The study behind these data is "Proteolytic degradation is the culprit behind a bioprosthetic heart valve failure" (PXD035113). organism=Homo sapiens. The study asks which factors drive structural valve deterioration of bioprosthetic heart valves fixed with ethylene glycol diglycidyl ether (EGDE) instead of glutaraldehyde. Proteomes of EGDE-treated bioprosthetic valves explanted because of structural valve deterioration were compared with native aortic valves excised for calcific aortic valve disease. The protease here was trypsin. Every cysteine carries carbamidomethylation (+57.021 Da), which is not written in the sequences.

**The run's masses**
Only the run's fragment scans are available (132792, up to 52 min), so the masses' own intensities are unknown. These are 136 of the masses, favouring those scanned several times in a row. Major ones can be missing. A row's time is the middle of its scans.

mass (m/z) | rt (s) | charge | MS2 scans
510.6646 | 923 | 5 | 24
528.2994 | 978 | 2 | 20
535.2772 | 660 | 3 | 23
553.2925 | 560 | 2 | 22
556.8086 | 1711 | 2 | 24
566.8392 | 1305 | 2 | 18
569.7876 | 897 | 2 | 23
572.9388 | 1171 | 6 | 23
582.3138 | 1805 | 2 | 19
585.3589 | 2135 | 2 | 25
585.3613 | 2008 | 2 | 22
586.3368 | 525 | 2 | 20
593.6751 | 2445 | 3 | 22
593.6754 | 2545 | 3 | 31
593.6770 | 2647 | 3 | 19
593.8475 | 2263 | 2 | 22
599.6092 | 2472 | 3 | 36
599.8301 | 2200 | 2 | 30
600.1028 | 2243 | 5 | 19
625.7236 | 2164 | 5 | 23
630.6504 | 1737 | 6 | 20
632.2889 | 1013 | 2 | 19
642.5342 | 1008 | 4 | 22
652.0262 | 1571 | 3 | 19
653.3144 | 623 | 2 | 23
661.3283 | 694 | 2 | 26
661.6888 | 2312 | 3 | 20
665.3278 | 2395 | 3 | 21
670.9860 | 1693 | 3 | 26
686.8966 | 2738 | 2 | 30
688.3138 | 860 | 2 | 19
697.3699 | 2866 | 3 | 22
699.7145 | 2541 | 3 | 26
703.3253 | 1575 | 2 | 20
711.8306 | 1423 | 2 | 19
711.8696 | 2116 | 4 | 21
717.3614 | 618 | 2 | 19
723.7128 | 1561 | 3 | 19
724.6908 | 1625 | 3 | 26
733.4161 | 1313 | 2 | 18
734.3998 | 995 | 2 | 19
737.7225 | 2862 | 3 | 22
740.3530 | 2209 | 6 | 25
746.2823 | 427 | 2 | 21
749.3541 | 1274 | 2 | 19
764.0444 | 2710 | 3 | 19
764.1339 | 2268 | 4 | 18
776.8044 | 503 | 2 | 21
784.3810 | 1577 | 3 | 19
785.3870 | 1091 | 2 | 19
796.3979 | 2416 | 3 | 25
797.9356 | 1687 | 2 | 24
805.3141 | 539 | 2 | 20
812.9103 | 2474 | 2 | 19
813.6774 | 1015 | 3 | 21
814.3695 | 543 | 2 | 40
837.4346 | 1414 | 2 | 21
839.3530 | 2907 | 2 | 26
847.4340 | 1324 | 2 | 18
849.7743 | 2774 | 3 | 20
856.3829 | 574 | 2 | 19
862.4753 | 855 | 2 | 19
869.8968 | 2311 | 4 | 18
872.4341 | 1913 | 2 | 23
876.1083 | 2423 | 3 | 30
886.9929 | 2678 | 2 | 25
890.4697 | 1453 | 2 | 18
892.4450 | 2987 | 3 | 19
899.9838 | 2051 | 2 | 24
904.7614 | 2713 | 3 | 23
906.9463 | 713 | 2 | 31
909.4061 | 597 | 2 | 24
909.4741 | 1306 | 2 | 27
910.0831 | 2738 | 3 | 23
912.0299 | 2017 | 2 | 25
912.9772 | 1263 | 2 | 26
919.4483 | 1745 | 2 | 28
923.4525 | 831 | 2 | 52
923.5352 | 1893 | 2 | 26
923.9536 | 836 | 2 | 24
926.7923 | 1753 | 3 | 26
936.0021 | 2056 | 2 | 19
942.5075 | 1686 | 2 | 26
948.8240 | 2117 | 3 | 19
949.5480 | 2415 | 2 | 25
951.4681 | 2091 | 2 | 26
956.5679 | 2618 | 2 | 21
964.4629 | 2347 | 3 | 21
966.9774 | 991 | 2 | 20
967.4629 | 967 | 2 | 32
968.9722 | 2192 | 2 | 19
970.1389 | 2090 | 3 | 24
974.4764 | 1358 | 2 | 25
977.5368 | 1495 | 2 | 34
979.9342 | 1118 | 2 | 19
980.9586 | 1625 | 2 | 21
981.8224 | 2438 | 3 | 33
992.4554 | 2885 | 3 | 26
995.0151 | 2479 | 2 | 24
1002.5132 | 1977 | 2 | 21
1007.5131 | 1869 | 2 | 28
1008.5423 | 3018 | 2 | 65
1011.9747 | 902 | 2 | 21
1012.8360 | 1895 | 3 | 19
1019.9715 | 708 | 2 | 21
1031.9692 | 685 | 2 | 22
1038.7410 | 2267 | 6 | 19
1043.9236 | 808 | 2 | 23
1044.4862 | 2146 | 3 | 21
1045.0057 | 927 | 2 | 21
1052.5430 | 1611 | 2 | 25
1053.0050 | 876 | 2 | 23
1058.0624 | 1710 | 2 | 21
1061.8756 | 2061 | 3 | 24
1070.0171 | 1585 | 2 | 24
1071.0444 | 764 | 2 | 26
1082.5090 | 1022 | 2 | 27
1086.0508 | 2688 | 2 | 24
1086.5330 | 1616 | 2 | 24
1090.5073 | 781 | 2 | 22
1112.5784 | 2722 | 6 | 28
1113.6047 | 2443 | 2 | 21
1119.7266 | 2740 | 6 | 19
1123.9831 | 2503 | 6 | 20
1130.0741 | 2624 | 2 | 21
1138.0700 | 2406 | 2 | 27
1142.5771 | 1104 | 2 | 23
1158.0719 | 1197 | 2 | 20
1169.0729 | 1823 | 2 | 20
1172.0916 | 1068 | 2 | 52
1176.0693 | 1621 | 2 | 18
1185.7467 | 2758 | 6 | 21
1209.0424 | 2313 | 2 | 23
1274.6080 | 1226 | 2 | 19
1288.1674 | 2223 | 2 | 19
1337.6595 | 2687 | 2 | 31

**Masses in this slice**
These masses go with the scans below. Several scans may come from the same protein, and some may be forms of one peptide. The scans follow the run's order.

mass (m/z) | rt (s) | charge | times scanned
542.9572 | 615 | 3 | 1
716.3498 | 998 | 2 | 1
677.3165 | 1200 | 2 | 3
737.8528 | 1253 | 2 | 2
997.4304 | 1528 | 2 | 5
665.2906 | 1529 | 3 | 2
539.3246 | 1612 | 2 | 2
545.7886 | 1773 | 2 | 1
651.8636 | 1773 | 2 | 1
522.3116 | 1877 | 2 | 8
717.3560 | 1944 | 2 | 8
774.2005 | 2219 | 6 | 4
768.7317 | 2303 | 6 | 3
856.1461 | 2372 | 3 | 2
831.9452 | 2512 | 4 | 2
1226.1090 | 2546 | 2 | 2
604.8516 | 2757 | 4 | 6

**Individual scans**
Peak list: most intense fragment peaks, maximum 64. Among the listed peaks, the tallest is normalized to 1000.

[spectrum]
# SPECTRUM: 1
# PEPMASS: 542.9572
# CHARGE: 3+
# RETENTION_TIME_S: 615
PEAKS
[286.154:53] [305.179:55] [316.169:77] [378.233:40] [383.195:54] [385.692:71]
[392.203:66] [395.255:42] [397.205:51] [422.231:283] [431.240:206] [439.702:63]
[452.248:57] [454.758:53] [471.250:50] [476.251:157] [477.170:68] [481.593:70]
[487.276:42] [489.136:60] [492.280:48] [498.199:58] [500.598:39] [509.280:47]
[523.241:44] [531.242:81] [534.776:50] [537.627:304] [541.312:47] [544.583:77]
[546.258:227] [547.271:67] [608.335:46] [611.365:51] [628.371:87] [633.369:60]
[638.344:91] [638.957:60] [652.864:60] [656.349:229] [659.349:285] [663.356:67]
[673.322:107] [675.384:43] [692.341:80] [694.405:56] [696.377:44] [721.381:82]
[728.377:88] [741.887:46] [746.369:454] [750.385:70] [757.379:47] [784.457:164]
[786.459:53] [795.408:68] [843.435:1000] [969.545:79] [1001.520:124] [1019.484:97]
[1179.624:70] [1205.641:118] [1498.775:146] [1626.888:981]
Peak annotations: 286.154 = y2-NH3, 431.240 = y3, 476.251 = b9-NH3^2+, 509.280 = b5, 541.312 = b10^2+, 546.258 = y4, 638.344 = b6-H2O, 652.864 = y11^2+, 656.349 = b6, 659.349 = y5, 721.381 = y12^2+, 728.377 = y6-H2O, 746.369 = y6, 784.457 = b7, 843.435 = y7, 1179.624 = b11-NH3, 1205.641 = y10, 1498.775 = y13
Peptide call: KGHVSFKPSLDQQR (fairly confident, 90%)

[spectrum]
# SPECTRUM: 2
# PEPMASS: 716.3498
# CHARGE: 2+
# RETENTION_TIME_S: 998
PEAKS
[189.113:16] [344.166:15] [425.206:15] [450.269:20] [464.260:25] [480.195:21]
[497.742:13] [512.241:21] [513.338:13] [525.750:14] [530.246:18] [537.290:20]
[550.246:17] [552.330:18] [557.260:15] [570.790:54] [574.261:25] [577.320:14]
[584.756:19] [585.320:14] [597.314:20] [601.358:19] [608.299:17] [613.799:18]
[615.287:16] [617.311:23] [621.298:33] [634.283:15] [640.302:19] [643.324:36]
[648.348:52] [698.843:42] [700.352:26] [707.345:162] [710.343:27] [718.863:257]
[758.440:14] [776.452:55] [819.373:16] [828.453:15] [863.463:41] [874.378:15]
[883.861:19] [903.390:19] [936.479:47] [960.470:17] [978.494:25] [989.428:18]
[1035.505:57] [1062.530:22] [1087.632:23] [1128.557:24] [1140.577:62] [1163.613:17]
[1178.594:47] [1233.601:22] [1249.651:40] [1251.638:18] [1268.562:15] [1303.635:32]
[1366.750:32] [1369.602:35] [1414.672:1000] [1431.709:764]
Peak annotations: 570.790 = y10^2+, 577.320 = y5, 707.345 = precursor-H2O^2+, 758.440 = y7-H2O, 776.452 = y7, 936.479 = y8, 1140.577 = y10, 1268.562 = b11-NH3, 1303.635 = y11
Peptide call: QYGFCKATLSEK (confident, 99%)

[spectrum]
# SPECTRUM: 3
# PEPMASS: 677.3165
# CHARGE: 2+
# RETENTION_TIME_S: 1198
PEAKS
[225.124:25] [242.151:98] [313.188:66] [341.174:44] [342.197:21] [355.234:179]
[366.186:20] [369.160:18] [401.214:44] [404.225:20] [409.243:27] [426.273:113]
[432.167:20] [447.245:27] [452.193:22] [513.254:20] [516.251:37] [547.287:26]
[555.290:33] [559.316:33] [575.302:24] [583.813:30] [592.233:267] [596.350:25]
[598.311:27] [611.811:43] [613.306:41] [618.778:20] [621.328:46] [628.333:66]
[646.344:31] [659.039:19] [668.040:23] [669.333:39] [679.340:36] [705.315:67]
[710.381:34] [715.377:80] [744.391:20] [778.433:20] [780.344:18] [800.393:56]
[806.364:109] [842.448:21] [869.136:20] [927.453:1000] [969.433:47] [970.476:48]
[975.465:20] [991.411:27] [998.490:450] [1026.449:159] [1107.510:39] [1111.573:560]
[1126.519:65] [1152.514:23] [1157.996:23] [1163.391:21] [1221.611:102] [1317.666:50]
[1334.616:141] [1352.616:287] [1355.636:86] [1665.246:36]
Peak annotations: 592.233 = y4, 705.315 = y5, 744.391 = b7-H2O, 806.364 = y6, 969.433 = y7, 1026.449 = y8, 1107.510 = y9-H2O
Peptide call: EVVGYTIPCCR (fairly confident, 90%)
Probably co-isolated: IQIAPDSGGLPER/2 at m/z 676.86, with 242.151 = b2, 355.234 = b3, 401.214 = y3, 426.273 = b4, 715.377 = y7, 927.453 = y9, 998.490 = y10, 1111.573 = y11

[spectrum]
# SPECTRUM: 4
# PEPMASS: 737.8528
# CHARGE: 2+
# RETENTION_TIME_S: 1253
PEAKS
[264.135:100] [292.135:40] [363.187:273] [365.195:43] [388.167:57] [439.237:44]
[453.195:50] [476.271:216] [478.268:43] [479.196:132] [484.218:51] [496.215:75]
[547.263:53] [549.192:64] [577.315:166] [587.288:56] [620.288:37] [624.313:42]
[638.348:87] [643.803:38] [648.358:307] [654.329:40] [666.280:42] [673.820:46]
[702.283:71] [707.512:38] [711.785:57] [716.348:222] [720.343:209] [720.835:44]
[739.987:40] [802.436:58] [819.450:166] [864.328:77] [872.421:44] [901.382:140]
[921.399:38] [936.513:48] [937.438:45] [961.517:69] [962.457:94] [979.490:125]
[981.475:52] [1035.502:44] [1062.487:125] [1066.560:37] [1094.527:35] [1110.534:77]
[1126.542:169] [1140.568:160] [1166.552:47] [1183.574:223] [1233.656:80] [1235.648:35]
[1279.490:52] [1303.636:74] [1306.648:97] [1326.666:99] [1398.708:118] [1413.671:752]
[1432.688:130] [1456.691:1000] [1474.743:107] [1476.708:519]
Relative to scan 2, this peptide measures about 43.01 Da heavier. The peaks in common include that scan's y5. Shifted by that mass: scan 2's y7 to 819.450, y8 to 979.490, y10 to 1183.574.
Peak annotations: 264.135 = a2, 292.135 = b2, 363.187 = y3, 476.271 = y4, 479.196 = b4-NH3, 496.215 = b4, 577.315 = y5, 648.358 = y6, 673.820 = y11^2+, 802.436 = y7-NH3, 819.450 = y7, 962.457 = y8-NH3, 979.490 = y8, 1094.527 = b9-H2O, 1126.542 = y9, 1166.552 = y10-NH3, 1183.574 = y10
Peptide call: QYGFCK[Carbamyl]ATLSEK (fairly confident, 90%)

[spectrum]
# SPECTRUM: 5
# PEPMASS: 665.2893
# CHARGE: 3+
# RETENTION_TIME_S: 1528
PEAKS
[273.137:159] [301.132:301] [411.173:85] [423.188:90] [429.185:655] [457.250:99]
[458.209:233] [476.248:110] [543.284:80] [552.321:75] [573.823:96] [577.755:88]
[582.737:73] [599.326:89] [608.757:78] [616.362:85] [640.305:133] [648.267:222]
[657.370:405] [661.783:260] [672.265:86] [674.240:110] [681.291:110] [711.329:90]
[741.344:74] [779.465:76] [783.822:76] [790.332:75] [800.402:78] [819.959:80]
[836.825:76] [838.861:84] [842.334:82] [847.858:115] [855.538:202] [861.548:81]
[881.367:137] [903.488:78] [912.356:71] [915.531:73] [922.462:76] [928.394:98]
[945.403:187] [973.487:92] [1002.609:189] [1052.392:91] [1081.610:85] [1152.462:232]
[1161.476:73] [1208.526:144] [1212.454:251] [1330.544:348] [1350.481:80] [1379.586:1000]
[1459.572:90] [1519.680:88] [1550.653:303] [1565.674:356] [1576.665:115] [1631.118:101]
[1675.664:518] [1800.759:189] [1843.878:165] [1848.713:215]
Peak annotations: 273.137 = a2, 301.132 = b2, 411.173 = b3-H2O, 429.185 = b3, 661.783 = y11^2+, 681.291 = y12-H2O^2+, 838.861 = y14-NH3^2+, 1152.462 = y9, 1379.586 = y12, 1565.674 = y13
Peptide call: NWQWGGLTCDHYEEAK (fairly confident, 90%)

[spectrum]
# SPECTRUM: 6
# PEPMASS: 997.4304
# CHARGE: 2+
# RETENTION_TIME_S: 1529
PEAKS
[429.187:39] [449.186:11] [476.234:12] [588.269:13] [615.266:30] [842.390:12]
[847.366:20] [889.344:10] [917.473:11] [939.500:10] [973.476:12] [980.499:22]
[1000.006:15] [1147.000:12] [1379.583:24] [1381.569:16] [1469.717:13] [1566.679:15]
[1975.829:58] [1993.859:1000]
Peak annotations: 429.187 = b3, 476.234 = y4, 615.266 = b4, 842.390 = b7, 847.366 = y14^2+, 1379.583 = y12
Peptide call: NWQWGGLTCDHYEEAK (fairly confident, 90%)

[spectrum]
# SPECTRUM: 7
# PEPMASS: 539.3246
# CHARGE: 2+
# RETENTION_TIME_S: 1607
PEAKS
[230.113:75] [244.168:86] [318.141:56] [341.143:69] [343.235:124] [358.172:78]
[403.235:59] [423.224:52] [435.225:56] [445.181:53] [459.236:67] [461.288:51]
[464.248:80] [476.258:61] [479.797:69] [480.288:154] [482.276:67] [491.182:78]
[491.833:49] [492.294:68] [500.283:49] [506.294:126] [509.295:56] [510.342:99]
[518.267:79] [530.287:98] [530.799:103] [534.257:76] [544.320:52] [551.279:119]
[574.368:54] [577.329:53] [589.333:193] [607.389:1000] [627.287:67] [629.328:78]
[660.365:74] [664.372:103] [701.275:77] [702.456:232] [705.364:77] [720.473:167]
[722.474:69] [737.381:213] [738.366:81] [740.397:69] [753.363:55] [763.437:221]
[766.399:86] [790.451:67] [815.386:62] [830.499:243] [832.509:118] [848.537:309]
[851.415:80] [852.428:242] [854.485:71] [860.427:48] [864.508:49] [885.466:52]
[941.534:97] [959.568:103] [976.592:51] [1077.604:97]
Peak annotations: 230.113 = b2, 341.143 = b3-NH3, 358.172 = b3, 461.288 = internal LPHL, 476.258 = internal QLPH, 480.288 = y8-NH3^2+, 510.342 = y4, 551.279 = b5-NH3, 607.389 = y5, 705.364 = b6, 720.473 = y6, 848.537 = y7, 959.568 = y8-NH3, 976.592 = y8
Peptide call: TQQLPHLLK (confident, 99%)

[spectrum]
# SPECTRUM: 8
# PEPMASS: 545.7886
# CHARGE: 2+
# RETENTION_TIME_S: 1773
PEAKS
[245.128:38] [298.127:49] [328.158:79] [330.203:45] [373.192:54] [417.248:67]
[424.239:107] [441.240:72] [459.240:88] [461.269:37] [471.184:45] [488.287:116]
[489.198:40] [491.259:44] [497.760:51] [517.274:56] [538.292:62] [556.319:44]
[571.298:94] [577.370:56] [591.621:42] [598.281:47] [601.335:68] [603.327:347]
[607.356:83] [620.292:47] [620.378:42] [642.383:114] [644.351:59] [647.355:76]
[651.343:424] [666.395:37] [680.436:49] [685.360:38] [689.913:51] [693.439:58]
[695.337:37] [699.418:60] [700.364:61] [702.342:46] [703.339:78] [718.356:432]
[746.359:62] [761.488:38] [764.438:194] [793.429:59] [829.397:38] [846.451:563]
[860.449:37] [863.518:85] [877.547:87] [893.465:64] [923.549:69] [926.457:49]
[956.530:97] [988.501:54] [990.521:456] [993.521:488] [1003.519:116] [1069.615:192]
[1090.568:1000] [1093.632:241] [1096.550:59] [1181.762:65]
Peak annotations: 245.128 = b2, 417.248 = y3, 603.327 = y4, 718.356 = y5, 846.451 = y6, 993.521 = y7, 1090.568 = precursor
Peptide call: PFKDWIER (confident, 99%)

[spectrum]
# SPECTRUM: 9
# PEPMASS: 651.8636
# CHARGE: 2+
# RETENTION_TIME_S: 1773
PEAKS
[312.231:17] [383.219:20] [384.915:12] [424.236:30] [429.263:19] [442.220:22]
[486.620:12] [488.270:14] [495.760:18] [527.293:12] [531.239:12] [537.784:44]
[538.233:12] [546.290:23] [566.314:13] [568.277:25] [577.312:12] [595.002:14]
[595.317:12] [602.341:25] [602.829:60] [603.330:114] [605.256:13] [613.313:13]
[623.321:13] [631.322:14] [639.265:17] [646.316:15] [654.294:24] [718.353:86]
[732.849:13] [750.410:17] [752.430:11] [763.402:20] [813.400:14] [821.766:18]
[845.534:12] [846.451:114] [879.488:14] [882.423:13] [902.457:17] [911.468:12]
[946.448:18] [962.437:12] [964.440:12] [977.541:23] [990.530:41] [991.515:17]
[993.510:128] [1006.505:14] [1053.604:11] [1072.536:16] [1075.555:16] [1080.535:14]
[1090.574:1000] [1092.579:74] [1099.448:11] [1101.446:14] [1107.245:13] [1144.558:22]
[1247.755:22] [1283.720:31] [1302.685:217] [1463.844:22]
Compared with scan 8, the neutral mass is about 212.15 Da heavier. Recurring here: scan 8's y4, y5, y6 and y7.
Peak annotations: 602.341 = y9^2+, 603.330 = y4, 718.353 = y5, 846.451 = y6, 993.510 = y7, 1090.574 = y8
Peptide call: VLPFKDWIER (confident, 99%)

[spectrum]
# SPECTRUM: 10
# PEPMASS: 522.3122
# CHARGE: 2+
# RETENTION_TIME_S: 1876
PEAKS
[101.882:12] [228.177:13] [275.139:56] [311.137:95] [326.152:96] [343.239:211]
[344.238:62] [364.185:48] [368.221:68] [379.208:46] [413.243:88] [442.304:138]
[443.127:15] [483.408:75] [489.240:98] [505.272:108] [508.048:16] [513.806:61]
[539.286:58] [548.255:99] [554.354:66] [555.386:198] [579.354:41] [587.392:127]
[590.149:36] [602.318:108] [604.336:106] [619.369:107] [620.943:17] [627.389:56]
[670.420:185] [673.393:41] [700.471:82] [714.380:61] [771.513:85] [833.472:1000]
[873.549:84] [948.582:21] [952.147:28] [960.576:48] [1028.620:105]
Peak annotations: 343.239 = b3, 442.304 = b4, 489.240 = y4, 513.806 = precursor-NH3^2+, 555.386 = b5, 602.318 = y5, 670.420 = b6
Peptide call: LKTVLDQAR (fairly confident, 90%)

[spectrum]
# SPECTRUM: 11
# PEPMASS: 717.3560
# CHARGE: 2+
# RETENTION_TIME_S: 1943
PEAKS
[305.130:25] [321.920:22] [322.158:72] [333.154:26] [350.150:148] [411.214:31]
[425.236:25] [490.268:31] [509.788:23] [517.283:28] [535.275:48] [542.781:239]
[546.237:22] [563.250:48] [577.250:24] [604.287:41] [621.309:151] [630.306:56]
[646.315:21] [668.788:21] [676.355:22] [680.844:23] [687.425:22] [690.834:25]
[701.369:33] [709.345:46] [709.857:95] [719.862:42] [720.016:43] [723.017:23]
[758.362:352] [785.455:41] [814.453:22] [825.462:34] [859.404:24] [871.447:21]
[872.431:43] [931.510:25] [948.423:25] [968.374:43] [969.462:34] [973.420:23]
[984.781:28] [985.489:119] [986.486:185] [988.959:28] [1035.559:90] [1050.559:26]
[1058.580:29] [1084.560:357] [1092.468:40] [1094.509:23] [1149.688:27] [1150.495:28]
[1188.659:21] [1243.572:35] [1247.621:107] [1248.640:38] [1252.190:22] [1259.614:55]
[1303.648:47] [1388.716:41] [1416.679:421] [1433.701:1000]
Peak annotations: 322.158 = a2, 350.150 = b2, 490.268 = internal YVNL, 542.781 = y9^2+, 546.237 = b4-NH3, 621.309 = y5, 630.306 = b10^2+, 676.355 = b5, 758.362 = y6, 871.447 = y7, 985.489 = y8, 1084.560 = y9, 1247.621 = y10, 1433.701 = precursor
Peptide call: WYVNLHSLMDR (confident, 99%)

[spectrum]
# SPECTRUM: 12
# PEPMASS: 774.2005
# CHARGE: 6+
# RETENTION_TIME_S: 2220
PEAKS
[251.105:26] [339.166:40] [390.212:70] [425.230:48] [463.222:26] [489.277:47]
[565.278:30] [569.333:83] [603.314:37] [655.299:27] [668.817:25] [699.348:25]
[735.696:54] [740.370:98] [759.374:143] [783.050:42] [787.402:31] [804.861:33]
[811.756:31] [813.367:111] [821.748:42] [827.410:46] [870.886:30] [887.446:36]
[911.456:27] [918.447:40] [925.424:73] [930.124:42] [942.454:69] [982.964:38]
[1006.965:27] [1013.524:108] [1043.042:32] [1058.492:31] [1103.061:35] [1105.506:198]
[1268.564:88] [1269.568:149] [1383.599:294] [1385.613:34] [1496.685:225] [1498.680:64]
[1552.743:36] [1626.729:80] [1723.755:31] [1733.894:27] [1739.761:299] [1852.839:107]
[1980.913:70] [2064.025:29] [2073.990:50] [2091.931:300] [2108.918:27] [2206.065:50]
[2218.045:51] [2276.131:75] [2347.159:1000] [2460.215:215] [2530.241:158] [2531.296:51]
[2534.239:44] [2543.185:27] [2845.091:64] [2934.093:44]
Peak annotations: 390.212 = y3, 489.277 = y4, 603.314 = y5, 668.817 = b12^2+, 735.696 = b19^3+, 740.370 = y6, 759.374 = b20^3+, 783.050 = b21^3+, 804.861 = y13-NH3^2+, 813.367 = y13^2+, 827.410 = y7, 925.424 = y8-NH3, 930.124 = b25^3+, 942.454 = y8, 1105.506 = y9, 1268.564 = y10, 1383.599 = y11, 1496.685 = y12, 1739.761 = y14, 1852.839 = y15, 2073.990 = b18-H2O, 2091.931 = y17-H2O, 2276.131 = b20, 2347.159 = b21, 2460.215 = b22, 2531.296 = b23
Peptide call: KHEAFESDLAAHQDRVEQIAAIAQELNELDYYDSHNVNTR (fairly confident, 90%)

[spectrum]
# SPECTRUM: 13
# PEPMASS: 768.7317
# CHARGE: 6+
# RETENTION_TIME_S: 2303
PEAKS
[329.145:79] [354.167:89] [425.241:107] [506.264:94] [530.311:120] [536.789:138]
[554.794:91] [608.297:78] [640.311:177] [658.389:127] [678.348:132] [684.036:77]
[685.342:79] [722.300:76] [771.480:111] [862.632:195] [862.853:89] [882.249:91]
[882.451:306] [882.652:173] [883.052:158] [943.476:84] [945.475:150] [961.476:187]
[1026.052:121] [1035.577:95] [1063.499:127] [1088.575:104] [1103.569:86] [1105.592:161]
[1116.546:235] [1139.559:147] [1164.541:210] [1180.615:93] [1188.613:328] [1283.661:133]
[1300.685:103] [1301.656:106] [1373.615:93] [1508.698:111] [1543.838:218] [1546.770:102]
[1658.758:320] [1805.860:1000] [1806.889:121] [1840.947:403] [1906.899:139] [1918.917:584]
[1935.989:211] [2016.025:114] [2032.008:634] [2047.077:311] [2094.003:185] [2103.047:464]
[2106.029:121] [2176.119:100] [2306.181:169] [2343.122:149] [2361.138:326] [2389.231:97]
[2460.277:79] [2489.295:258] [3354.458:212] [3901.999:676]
Peak annotations: 329.145 = internal QEA, 506.264 = internal VDYK, 640.311 = y15^3+, 685.342 = y5, 1063.499 = y8, 1116.546 = y18^2+, 1164.541 = y9, 1188.613 = b20^2+, 1658.758 = y13, 1805.860 = y14, 1918.917 = y15, 2032.008 = y16, 2103.047 = y17, 2343.122 = y19-NH3, 3901.999 = y32
Peptide call: SIVDYKPNLDLLEQQHQLIQEALIFDNKHTNYTMEHIR (fairly confident, 90%)
Probably co-isolated: GFFDPNTHENLTYLQLLER/3 at m/z 769.72, with 658.389 = y5, 1035.577 = y8, 1373.615 = b12, 1840.947 = y15

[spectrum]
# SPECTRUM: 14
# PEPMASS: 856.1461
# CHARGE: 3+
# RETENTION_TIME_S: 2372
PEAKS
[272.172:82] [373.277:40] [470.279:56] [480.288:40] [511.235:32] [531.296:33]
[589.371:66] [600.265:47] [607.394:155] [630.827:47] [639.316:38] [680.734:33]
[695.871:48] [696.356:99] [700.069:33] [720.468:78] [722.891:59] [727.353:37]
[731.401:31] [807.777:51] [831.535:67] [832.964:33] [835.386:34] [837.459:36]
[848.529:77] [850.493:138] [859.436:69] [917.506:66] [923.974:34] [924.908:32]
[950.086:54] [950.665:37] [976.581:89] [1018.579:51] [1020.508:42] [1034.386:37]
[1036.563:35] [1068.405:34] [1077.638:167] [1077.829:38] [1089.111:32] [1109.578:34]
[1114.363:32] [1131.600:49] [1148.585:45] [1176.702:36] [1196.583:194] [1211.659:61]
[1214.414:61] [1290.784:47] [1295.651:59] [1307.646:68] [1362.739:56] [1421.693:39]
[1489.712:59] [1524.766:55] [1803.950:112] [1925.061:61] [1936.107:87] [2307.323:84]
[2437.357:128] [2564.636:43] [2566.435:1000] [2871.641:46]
Compared with scan 7, this peptide measures about 1488.78 Da heavier. Shared peaks include scan 7's y5, y6, y7 and y8.
Peak annotations: 373.277 = y3, 480.288 = y8-NH3^2+, 607.394 = y5, 639.316 = b11^2+, 695.871 = b12^2+, 720.468 = y6, 727.353 = b7-NH3, 848.529 = y7, 923.974 = b16^2+, 976.581 = y8, 1018.579 = y17^2+, 1020.508 = b9, 1077.638 = y9, 1148.585 = b10, 1176.702 = y10
Peptide call: KDSLSVNEFKELVTQQLPHLLK (confident, 99%)

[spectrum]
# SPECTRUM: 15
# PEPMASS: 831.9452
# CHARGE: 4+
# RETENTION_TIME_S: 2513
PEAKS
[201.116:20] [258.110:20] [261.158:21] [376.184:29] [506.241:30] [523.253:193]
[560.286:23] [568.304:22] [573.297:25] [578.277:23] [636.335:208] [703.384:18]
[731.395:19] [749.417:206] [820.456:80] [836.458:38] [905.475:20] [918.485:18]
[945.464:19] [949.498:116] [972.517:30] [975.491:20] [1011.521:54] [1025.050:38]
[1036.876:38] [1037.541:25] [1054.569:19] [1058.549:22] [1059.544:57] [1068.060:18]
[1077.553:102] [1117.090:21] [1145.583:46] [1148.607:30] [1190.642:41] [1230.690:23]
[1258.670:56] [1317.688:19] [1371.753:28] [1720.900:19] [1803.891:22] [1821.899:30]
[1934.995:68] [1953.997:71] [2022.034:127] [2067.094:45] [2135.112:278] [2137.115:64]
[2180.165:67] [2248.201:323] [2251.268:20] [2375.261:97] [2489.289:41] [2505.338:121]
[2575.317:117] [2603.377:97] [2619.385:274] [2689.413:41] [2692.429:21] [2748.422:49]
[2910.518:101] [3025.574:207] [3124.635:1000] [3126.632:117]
Against scan 13, the neutral mass is about 1282.59 Da lighter. Moved by the same mass: that scan's y14 to 523.253 (y4 here), y15 to 636.335 (y5 here), y16 to 749.417 (y6 here), y17 to 820.456 (y7 here), y32 to 2619.385 (y22 here).
Peak annotations: 258.110 = internal EQ, 261.158 = y2, 376.184 = y3, 523.253 = y4, 573.297 = b10^2+, 578.277 = b5, 636.335 = y5, 749.417 = y6, 820.456 = y7, 949.498 = y8, 1011.521 = b17^2+, 1025.050 = y17-H2O^2+, 1059.544 = y9-H2O, 1068.060 = b18^2+, 1077.553 = y9, 1145.583 = b10, 1190.642 = y10, 1258.670 = b11, 1371.753 = b12, 1953.997 = y16, 2022.034 = b17, 2067.094 = y17, 2135.112 = b18, 2180.165 = y18, 2248.201 = b19, 2619.385 = y22, 2689.413 = b23, 2910.518 = y24, 3025.574 = y25, 3124.635 = y26
Peptide call: SIVDYKPNLDLLEQQHQLIQEALIFDNK (confident, 99%)

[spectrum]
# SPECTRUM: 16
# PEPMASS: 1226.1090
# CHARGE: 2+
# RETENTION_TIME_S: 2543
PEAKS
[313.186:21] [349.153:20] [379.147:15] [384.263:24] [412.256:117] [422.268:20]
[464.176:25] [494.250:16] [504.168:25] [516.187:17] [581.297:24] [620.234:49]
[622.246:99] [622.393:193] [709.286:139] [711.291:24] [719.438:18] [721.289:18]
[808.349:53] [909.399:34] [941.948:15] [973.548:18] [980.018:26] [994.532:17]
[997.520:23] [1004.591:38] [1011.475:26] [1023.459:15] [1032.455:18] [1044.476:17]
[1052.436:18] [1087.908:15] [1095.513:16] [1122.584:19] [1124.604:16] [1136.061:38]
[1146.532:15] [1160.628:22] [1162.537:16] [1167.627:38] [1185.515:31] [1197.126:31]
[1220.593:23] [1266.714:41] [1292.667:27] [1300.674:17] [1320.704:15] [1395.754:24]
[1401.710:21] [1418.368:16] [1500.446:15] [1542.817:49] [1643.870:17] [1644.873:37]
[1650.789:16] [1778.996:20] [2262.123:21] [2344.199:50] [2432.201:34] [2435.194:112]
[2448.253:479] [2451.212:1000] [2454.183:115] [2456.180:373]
Peak annotations: 313.186 = b3, 349.153 = y3, 384.263 = a4, 412.256 = b4, 464.176 = y4, 622.246 = y6, 622.393 = b6, 709.286 = y7, 719.438 = b7, 808.349 = y8, 909.399 = y9, 1004.591 = b10, 1167.627 = b11, 1185.515 = y11, 1266.714 = b12, 1395.754 = b13, 1542.817 = b14, 1643.870 = b15, 2344.199 = b22-H2O, 2451.212 = precursor
Peptide call: AQLVPLPPSTYVEFTVSGTDCVA (confident, 99%)

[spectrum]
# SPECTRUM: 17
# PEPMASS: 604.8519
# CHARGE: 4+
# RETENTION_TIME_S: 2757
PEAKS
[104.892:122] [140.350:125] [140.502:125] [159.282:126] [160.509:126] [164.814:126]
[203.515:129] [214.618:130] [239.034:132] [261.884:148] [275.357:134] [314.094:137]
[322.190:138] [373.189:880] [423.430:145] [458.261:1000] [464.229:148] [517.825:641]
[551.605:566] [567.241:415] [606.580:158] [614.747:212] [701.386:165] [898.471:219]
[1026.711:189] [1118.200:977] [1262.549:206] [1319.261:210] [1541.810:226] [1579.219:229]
Peak annotations: nothing assigned
Peptide call: no peptide assigned

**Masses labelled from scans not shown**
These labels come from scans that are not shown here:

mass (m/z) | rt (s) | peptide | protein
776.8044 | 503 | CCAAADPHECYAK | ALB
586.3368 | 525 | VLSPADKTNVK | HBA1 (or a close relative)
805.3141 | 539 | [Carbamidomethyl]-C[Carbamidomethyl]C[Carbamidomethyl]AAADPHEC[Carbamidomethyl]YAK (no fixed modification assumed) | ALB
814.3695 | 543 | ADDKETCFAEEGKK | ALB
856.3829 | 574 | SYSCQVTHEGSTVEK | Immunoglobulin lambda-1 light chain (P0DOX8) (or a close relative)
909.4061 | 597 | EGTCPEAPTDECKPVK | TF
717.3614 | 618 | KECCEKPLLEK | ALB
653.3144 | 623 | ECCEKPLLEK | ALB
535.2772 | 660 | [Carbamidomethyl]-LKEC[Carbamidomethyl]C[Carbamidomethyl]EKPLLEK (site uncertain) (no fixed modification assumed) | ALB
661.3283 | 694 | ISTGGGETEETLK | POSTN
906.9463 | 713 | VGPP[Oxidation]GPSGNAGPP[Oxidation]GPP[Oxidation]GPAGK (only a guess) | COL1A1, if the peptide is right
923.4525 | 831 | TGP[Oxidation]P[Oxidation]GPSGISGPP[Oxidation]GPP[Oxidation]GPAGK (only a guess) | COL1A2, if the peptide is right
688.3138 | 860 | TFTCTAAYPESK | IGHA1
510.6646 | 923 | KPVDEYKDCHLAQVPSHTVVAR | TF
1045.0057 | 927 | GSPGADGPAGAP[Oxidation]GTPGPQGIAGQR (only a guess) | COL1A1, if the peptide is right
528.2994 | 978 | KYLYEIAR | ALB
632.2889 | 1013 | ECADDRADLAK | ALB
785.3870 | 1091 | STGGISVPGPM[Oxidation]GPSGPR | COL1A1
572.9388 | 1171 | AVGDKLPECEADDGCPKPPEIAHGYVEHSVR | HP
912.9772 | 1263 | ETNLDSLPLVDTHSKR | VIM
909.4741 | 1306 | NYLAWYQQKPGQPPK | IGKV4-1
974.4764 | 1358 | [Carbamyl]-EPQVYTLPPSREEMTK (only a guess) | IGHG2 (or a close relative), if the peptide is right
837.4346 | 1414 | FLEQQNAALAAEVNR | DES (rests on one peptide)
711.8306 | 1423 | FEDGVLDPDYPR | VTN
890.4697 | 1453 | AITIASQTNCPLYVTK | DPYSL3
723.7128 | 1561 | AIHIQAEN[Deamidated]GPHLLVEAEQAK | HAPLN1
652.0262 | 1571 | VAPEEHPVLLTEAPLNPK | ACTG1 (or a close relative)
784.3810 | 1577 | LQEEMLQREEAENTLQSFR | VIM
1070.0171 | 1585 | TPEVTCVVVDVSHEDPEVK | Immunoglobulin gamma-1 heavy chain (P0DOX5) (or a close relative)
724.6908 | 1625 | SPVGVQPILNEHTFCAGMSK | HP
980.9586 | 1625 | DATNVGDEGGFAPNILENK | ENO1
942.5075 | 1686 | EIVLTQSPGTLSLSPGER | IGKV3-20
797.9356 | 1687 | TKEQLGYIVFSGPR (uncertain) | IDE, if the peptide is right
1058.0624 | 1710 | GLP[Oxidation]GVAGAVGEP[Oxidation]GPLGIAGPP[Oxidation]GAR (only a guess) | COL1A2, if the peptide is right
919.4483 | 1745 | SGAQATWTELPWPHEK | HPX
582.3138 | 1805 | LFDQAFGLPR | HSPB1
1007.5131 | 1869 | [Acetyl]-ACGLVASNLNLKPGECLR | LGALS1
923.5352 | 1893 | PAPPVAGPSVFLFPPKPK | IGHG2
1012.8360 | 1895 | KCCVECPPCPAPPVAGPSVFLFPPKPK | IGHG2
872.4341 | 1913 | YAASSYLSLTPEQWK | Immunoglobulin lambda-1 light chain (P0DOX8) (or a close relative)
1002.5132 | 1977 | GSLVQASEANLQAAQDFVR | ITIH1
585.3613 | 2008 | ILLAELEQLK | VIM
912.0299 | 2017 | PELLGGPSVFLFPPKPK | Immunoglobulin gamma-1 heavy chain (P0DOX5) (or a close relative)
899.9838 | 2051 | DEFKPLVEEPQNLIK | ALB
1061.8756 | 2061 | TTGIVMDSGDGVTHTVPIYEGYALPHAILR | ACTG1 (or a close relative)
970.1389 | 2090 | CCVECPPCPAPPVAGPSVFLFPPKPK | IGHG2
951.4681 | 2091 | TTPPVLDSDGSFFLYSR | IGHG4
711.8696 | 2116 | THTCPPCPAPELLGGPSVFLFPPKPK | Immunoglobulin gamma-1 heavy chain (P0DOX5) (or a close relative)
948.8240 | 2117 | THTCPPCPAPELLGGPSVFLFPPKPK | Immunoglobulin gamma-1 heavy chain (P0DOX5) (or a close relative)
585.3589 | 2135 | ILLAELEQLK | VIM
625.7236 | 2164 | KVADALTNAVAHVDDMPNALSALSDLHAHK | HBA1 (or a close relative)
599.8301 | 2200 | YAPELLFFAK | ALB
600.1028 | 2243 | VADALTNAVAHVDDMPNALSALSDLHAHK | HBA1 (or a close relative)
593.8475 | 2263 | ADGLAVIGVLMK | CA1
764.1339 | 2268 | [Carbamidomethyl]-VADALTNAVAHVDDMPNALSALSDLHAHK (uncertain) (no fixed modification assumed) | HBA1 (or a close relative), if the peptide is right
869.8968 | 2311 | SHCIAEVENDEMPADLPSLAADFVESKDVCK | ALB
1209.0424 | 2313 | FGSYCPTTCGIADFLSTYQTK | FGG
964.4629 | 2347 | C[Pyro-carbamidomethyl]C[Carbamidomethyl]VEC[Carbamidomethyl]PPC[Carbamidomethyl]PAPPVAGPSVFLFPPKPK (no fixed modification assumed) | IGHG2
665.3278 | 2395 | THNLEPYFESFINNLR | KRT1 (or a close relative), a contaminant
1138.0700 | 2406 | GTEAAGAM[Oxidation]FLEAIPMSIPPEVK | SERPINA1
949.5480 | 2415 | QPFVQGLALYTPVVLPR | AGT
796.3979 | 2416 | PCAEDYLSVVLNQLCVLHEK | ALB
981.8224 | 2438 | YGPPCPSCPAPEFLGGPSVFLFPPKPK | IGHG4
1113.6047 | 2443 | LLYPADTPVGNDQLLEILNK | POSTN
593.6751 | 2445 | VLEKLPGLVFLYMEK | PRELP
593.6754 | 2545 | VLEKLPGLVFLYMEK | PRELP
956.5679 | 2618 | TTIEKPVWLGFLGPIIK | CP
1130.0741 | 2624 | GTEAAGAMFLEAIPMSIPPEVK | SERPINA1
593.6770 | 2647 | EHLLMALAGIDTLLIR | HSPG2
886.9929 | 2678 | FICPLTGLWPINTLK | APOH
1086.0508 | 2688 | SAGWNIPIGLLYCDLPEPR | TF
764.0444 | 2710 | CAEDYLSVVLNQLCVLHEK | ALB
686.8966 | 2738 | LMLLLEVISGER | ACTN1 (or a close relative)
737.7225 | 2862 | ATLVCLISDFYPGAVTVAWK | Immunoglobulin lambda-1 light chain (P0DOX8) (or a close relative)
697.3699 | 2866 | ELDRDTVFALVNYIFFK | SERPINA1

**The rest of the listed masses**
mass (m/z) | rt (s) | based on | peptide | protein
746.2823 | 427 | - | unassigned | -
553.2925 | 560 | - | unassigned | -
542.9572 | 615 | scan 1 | KGHVSFKPSLDQQR | ITIH3
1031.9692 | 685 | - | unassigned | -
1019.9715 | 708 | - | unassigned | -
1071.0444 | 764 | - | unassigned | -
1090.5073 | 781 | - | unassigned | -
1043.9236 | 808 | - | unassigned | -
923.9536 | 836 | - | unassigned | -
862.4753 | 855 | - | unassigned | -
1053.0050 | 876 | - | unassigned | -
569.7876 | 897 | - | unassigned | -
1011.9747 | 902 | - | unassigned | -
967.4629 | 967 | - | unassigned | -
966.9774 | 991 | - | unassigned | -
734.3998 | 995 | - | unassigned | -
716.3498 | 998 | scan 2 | QYGFCKATLSEK | AHSG
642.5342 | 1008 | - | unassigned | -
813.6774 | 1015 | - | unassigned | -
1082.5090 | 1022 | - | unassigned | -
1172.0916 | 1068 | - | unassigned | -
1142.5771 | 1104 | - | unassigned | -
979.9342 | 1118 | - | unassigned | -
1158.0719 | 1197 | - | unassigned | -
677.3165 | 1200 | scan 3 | EVVGYTIPCCR | PAMR1
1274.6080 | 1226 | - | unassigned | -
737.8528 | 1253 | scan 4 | QYGFCK[Carbamyl]ATLSEK | AHSG
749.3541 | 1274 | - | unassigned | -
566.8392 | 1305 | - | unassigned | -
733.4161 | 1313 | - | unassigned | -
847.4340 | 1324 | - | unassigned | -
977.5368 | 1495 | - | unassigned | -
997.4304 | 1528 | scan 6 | NWQWGGLTCDHYEEAK | CD163
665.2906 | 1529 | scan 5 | NWQWGGLTCDHYEEAK | CD163
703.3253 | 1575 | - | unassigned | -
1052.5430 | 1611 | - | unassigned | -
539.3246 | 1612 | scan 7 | TQQLPHLLK | S100A13
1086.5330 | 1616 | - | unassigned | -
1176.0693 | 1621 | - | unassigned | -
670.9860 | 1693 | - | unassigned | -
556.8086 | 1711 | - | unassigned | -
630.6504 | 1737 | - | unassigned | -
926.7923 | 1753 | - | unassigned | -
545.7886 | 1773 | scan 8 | PFKDWIER | PAMR1
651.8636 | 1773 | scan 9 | VLPFKDWIER | PAMR1
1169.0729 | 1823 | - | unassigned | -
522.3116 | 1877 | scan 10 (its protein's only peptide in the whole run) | LKTVLDQAR | RAG1 (rests on one peptide)
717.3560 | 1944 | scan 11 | WYVNLHSLMDR | ENDOD1
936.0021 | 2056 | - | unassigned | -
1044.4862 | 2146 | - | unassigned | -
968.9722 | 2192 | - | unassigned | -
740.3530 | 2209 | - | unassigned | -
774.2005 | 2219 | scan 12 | KHEAFESDLAAHQDRVEQIAAIAQELNELDYYDSHNVNTR | ACTN4
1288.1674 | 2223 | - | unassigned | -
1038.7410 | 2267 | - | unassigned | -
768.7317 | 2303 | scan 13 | SIVDYKPNLDLLEQQHQLIQEALIFDNKHTNYTMEHIR | ACTN4
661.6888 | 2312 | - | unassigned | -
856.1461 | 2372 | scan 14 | KDSLSVNEFKELVTQQLPHLLK | S100A13
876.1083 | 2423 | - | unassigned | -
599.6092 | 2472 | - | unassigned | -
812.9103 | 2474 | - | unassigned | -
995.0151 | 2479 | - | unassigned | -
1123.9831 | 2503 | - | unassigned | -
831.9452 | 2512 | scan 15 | SIVDYKPNLDLLEQQHQLIQEALIFDNK | ACTN4
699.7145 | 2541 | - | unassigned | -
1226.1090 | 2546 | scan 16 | AQLVPLPPSTYVEFTVSGTDCVA | AHSG
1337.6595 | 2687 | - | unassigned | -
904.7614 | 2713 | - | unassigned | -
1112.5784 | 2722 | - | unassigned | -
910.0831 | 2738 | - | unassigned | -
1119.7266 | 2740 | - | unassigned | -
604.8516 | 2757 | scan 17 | unassigned | -
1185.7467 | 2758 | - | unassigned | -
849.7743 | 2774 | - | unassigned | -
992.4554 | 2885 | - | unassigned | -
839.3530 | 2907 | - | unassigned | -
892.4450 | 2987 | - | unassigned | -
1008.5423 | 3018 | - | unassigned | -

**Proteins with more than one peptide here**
- Scans 2, 4 and 16: 2 peptides of Alpha-2-HS-glycoprotein (AHSG, P02765). These scans cover residues 188-210 and 226-237 of its 367 residues.
- Scans 3, 8 and 9: 3 peptides of Inactive serine protease PAMR1 (PAMR1, Q6UXH9). These scans cover residues 60-70 and 708-717 of its 720 residues.
- Scans 7 and 14: 2 peptides of Protein S100-A13 (S100A13, Q99584). These scans cover residues 30-51 of its 98 residues.
- Scans 12, 13 and 15: 3 peptides of Alpha-actinin-4 (ACTN4, O43707). These scans cover residues 455-494 and 696-733 of its 911 residues.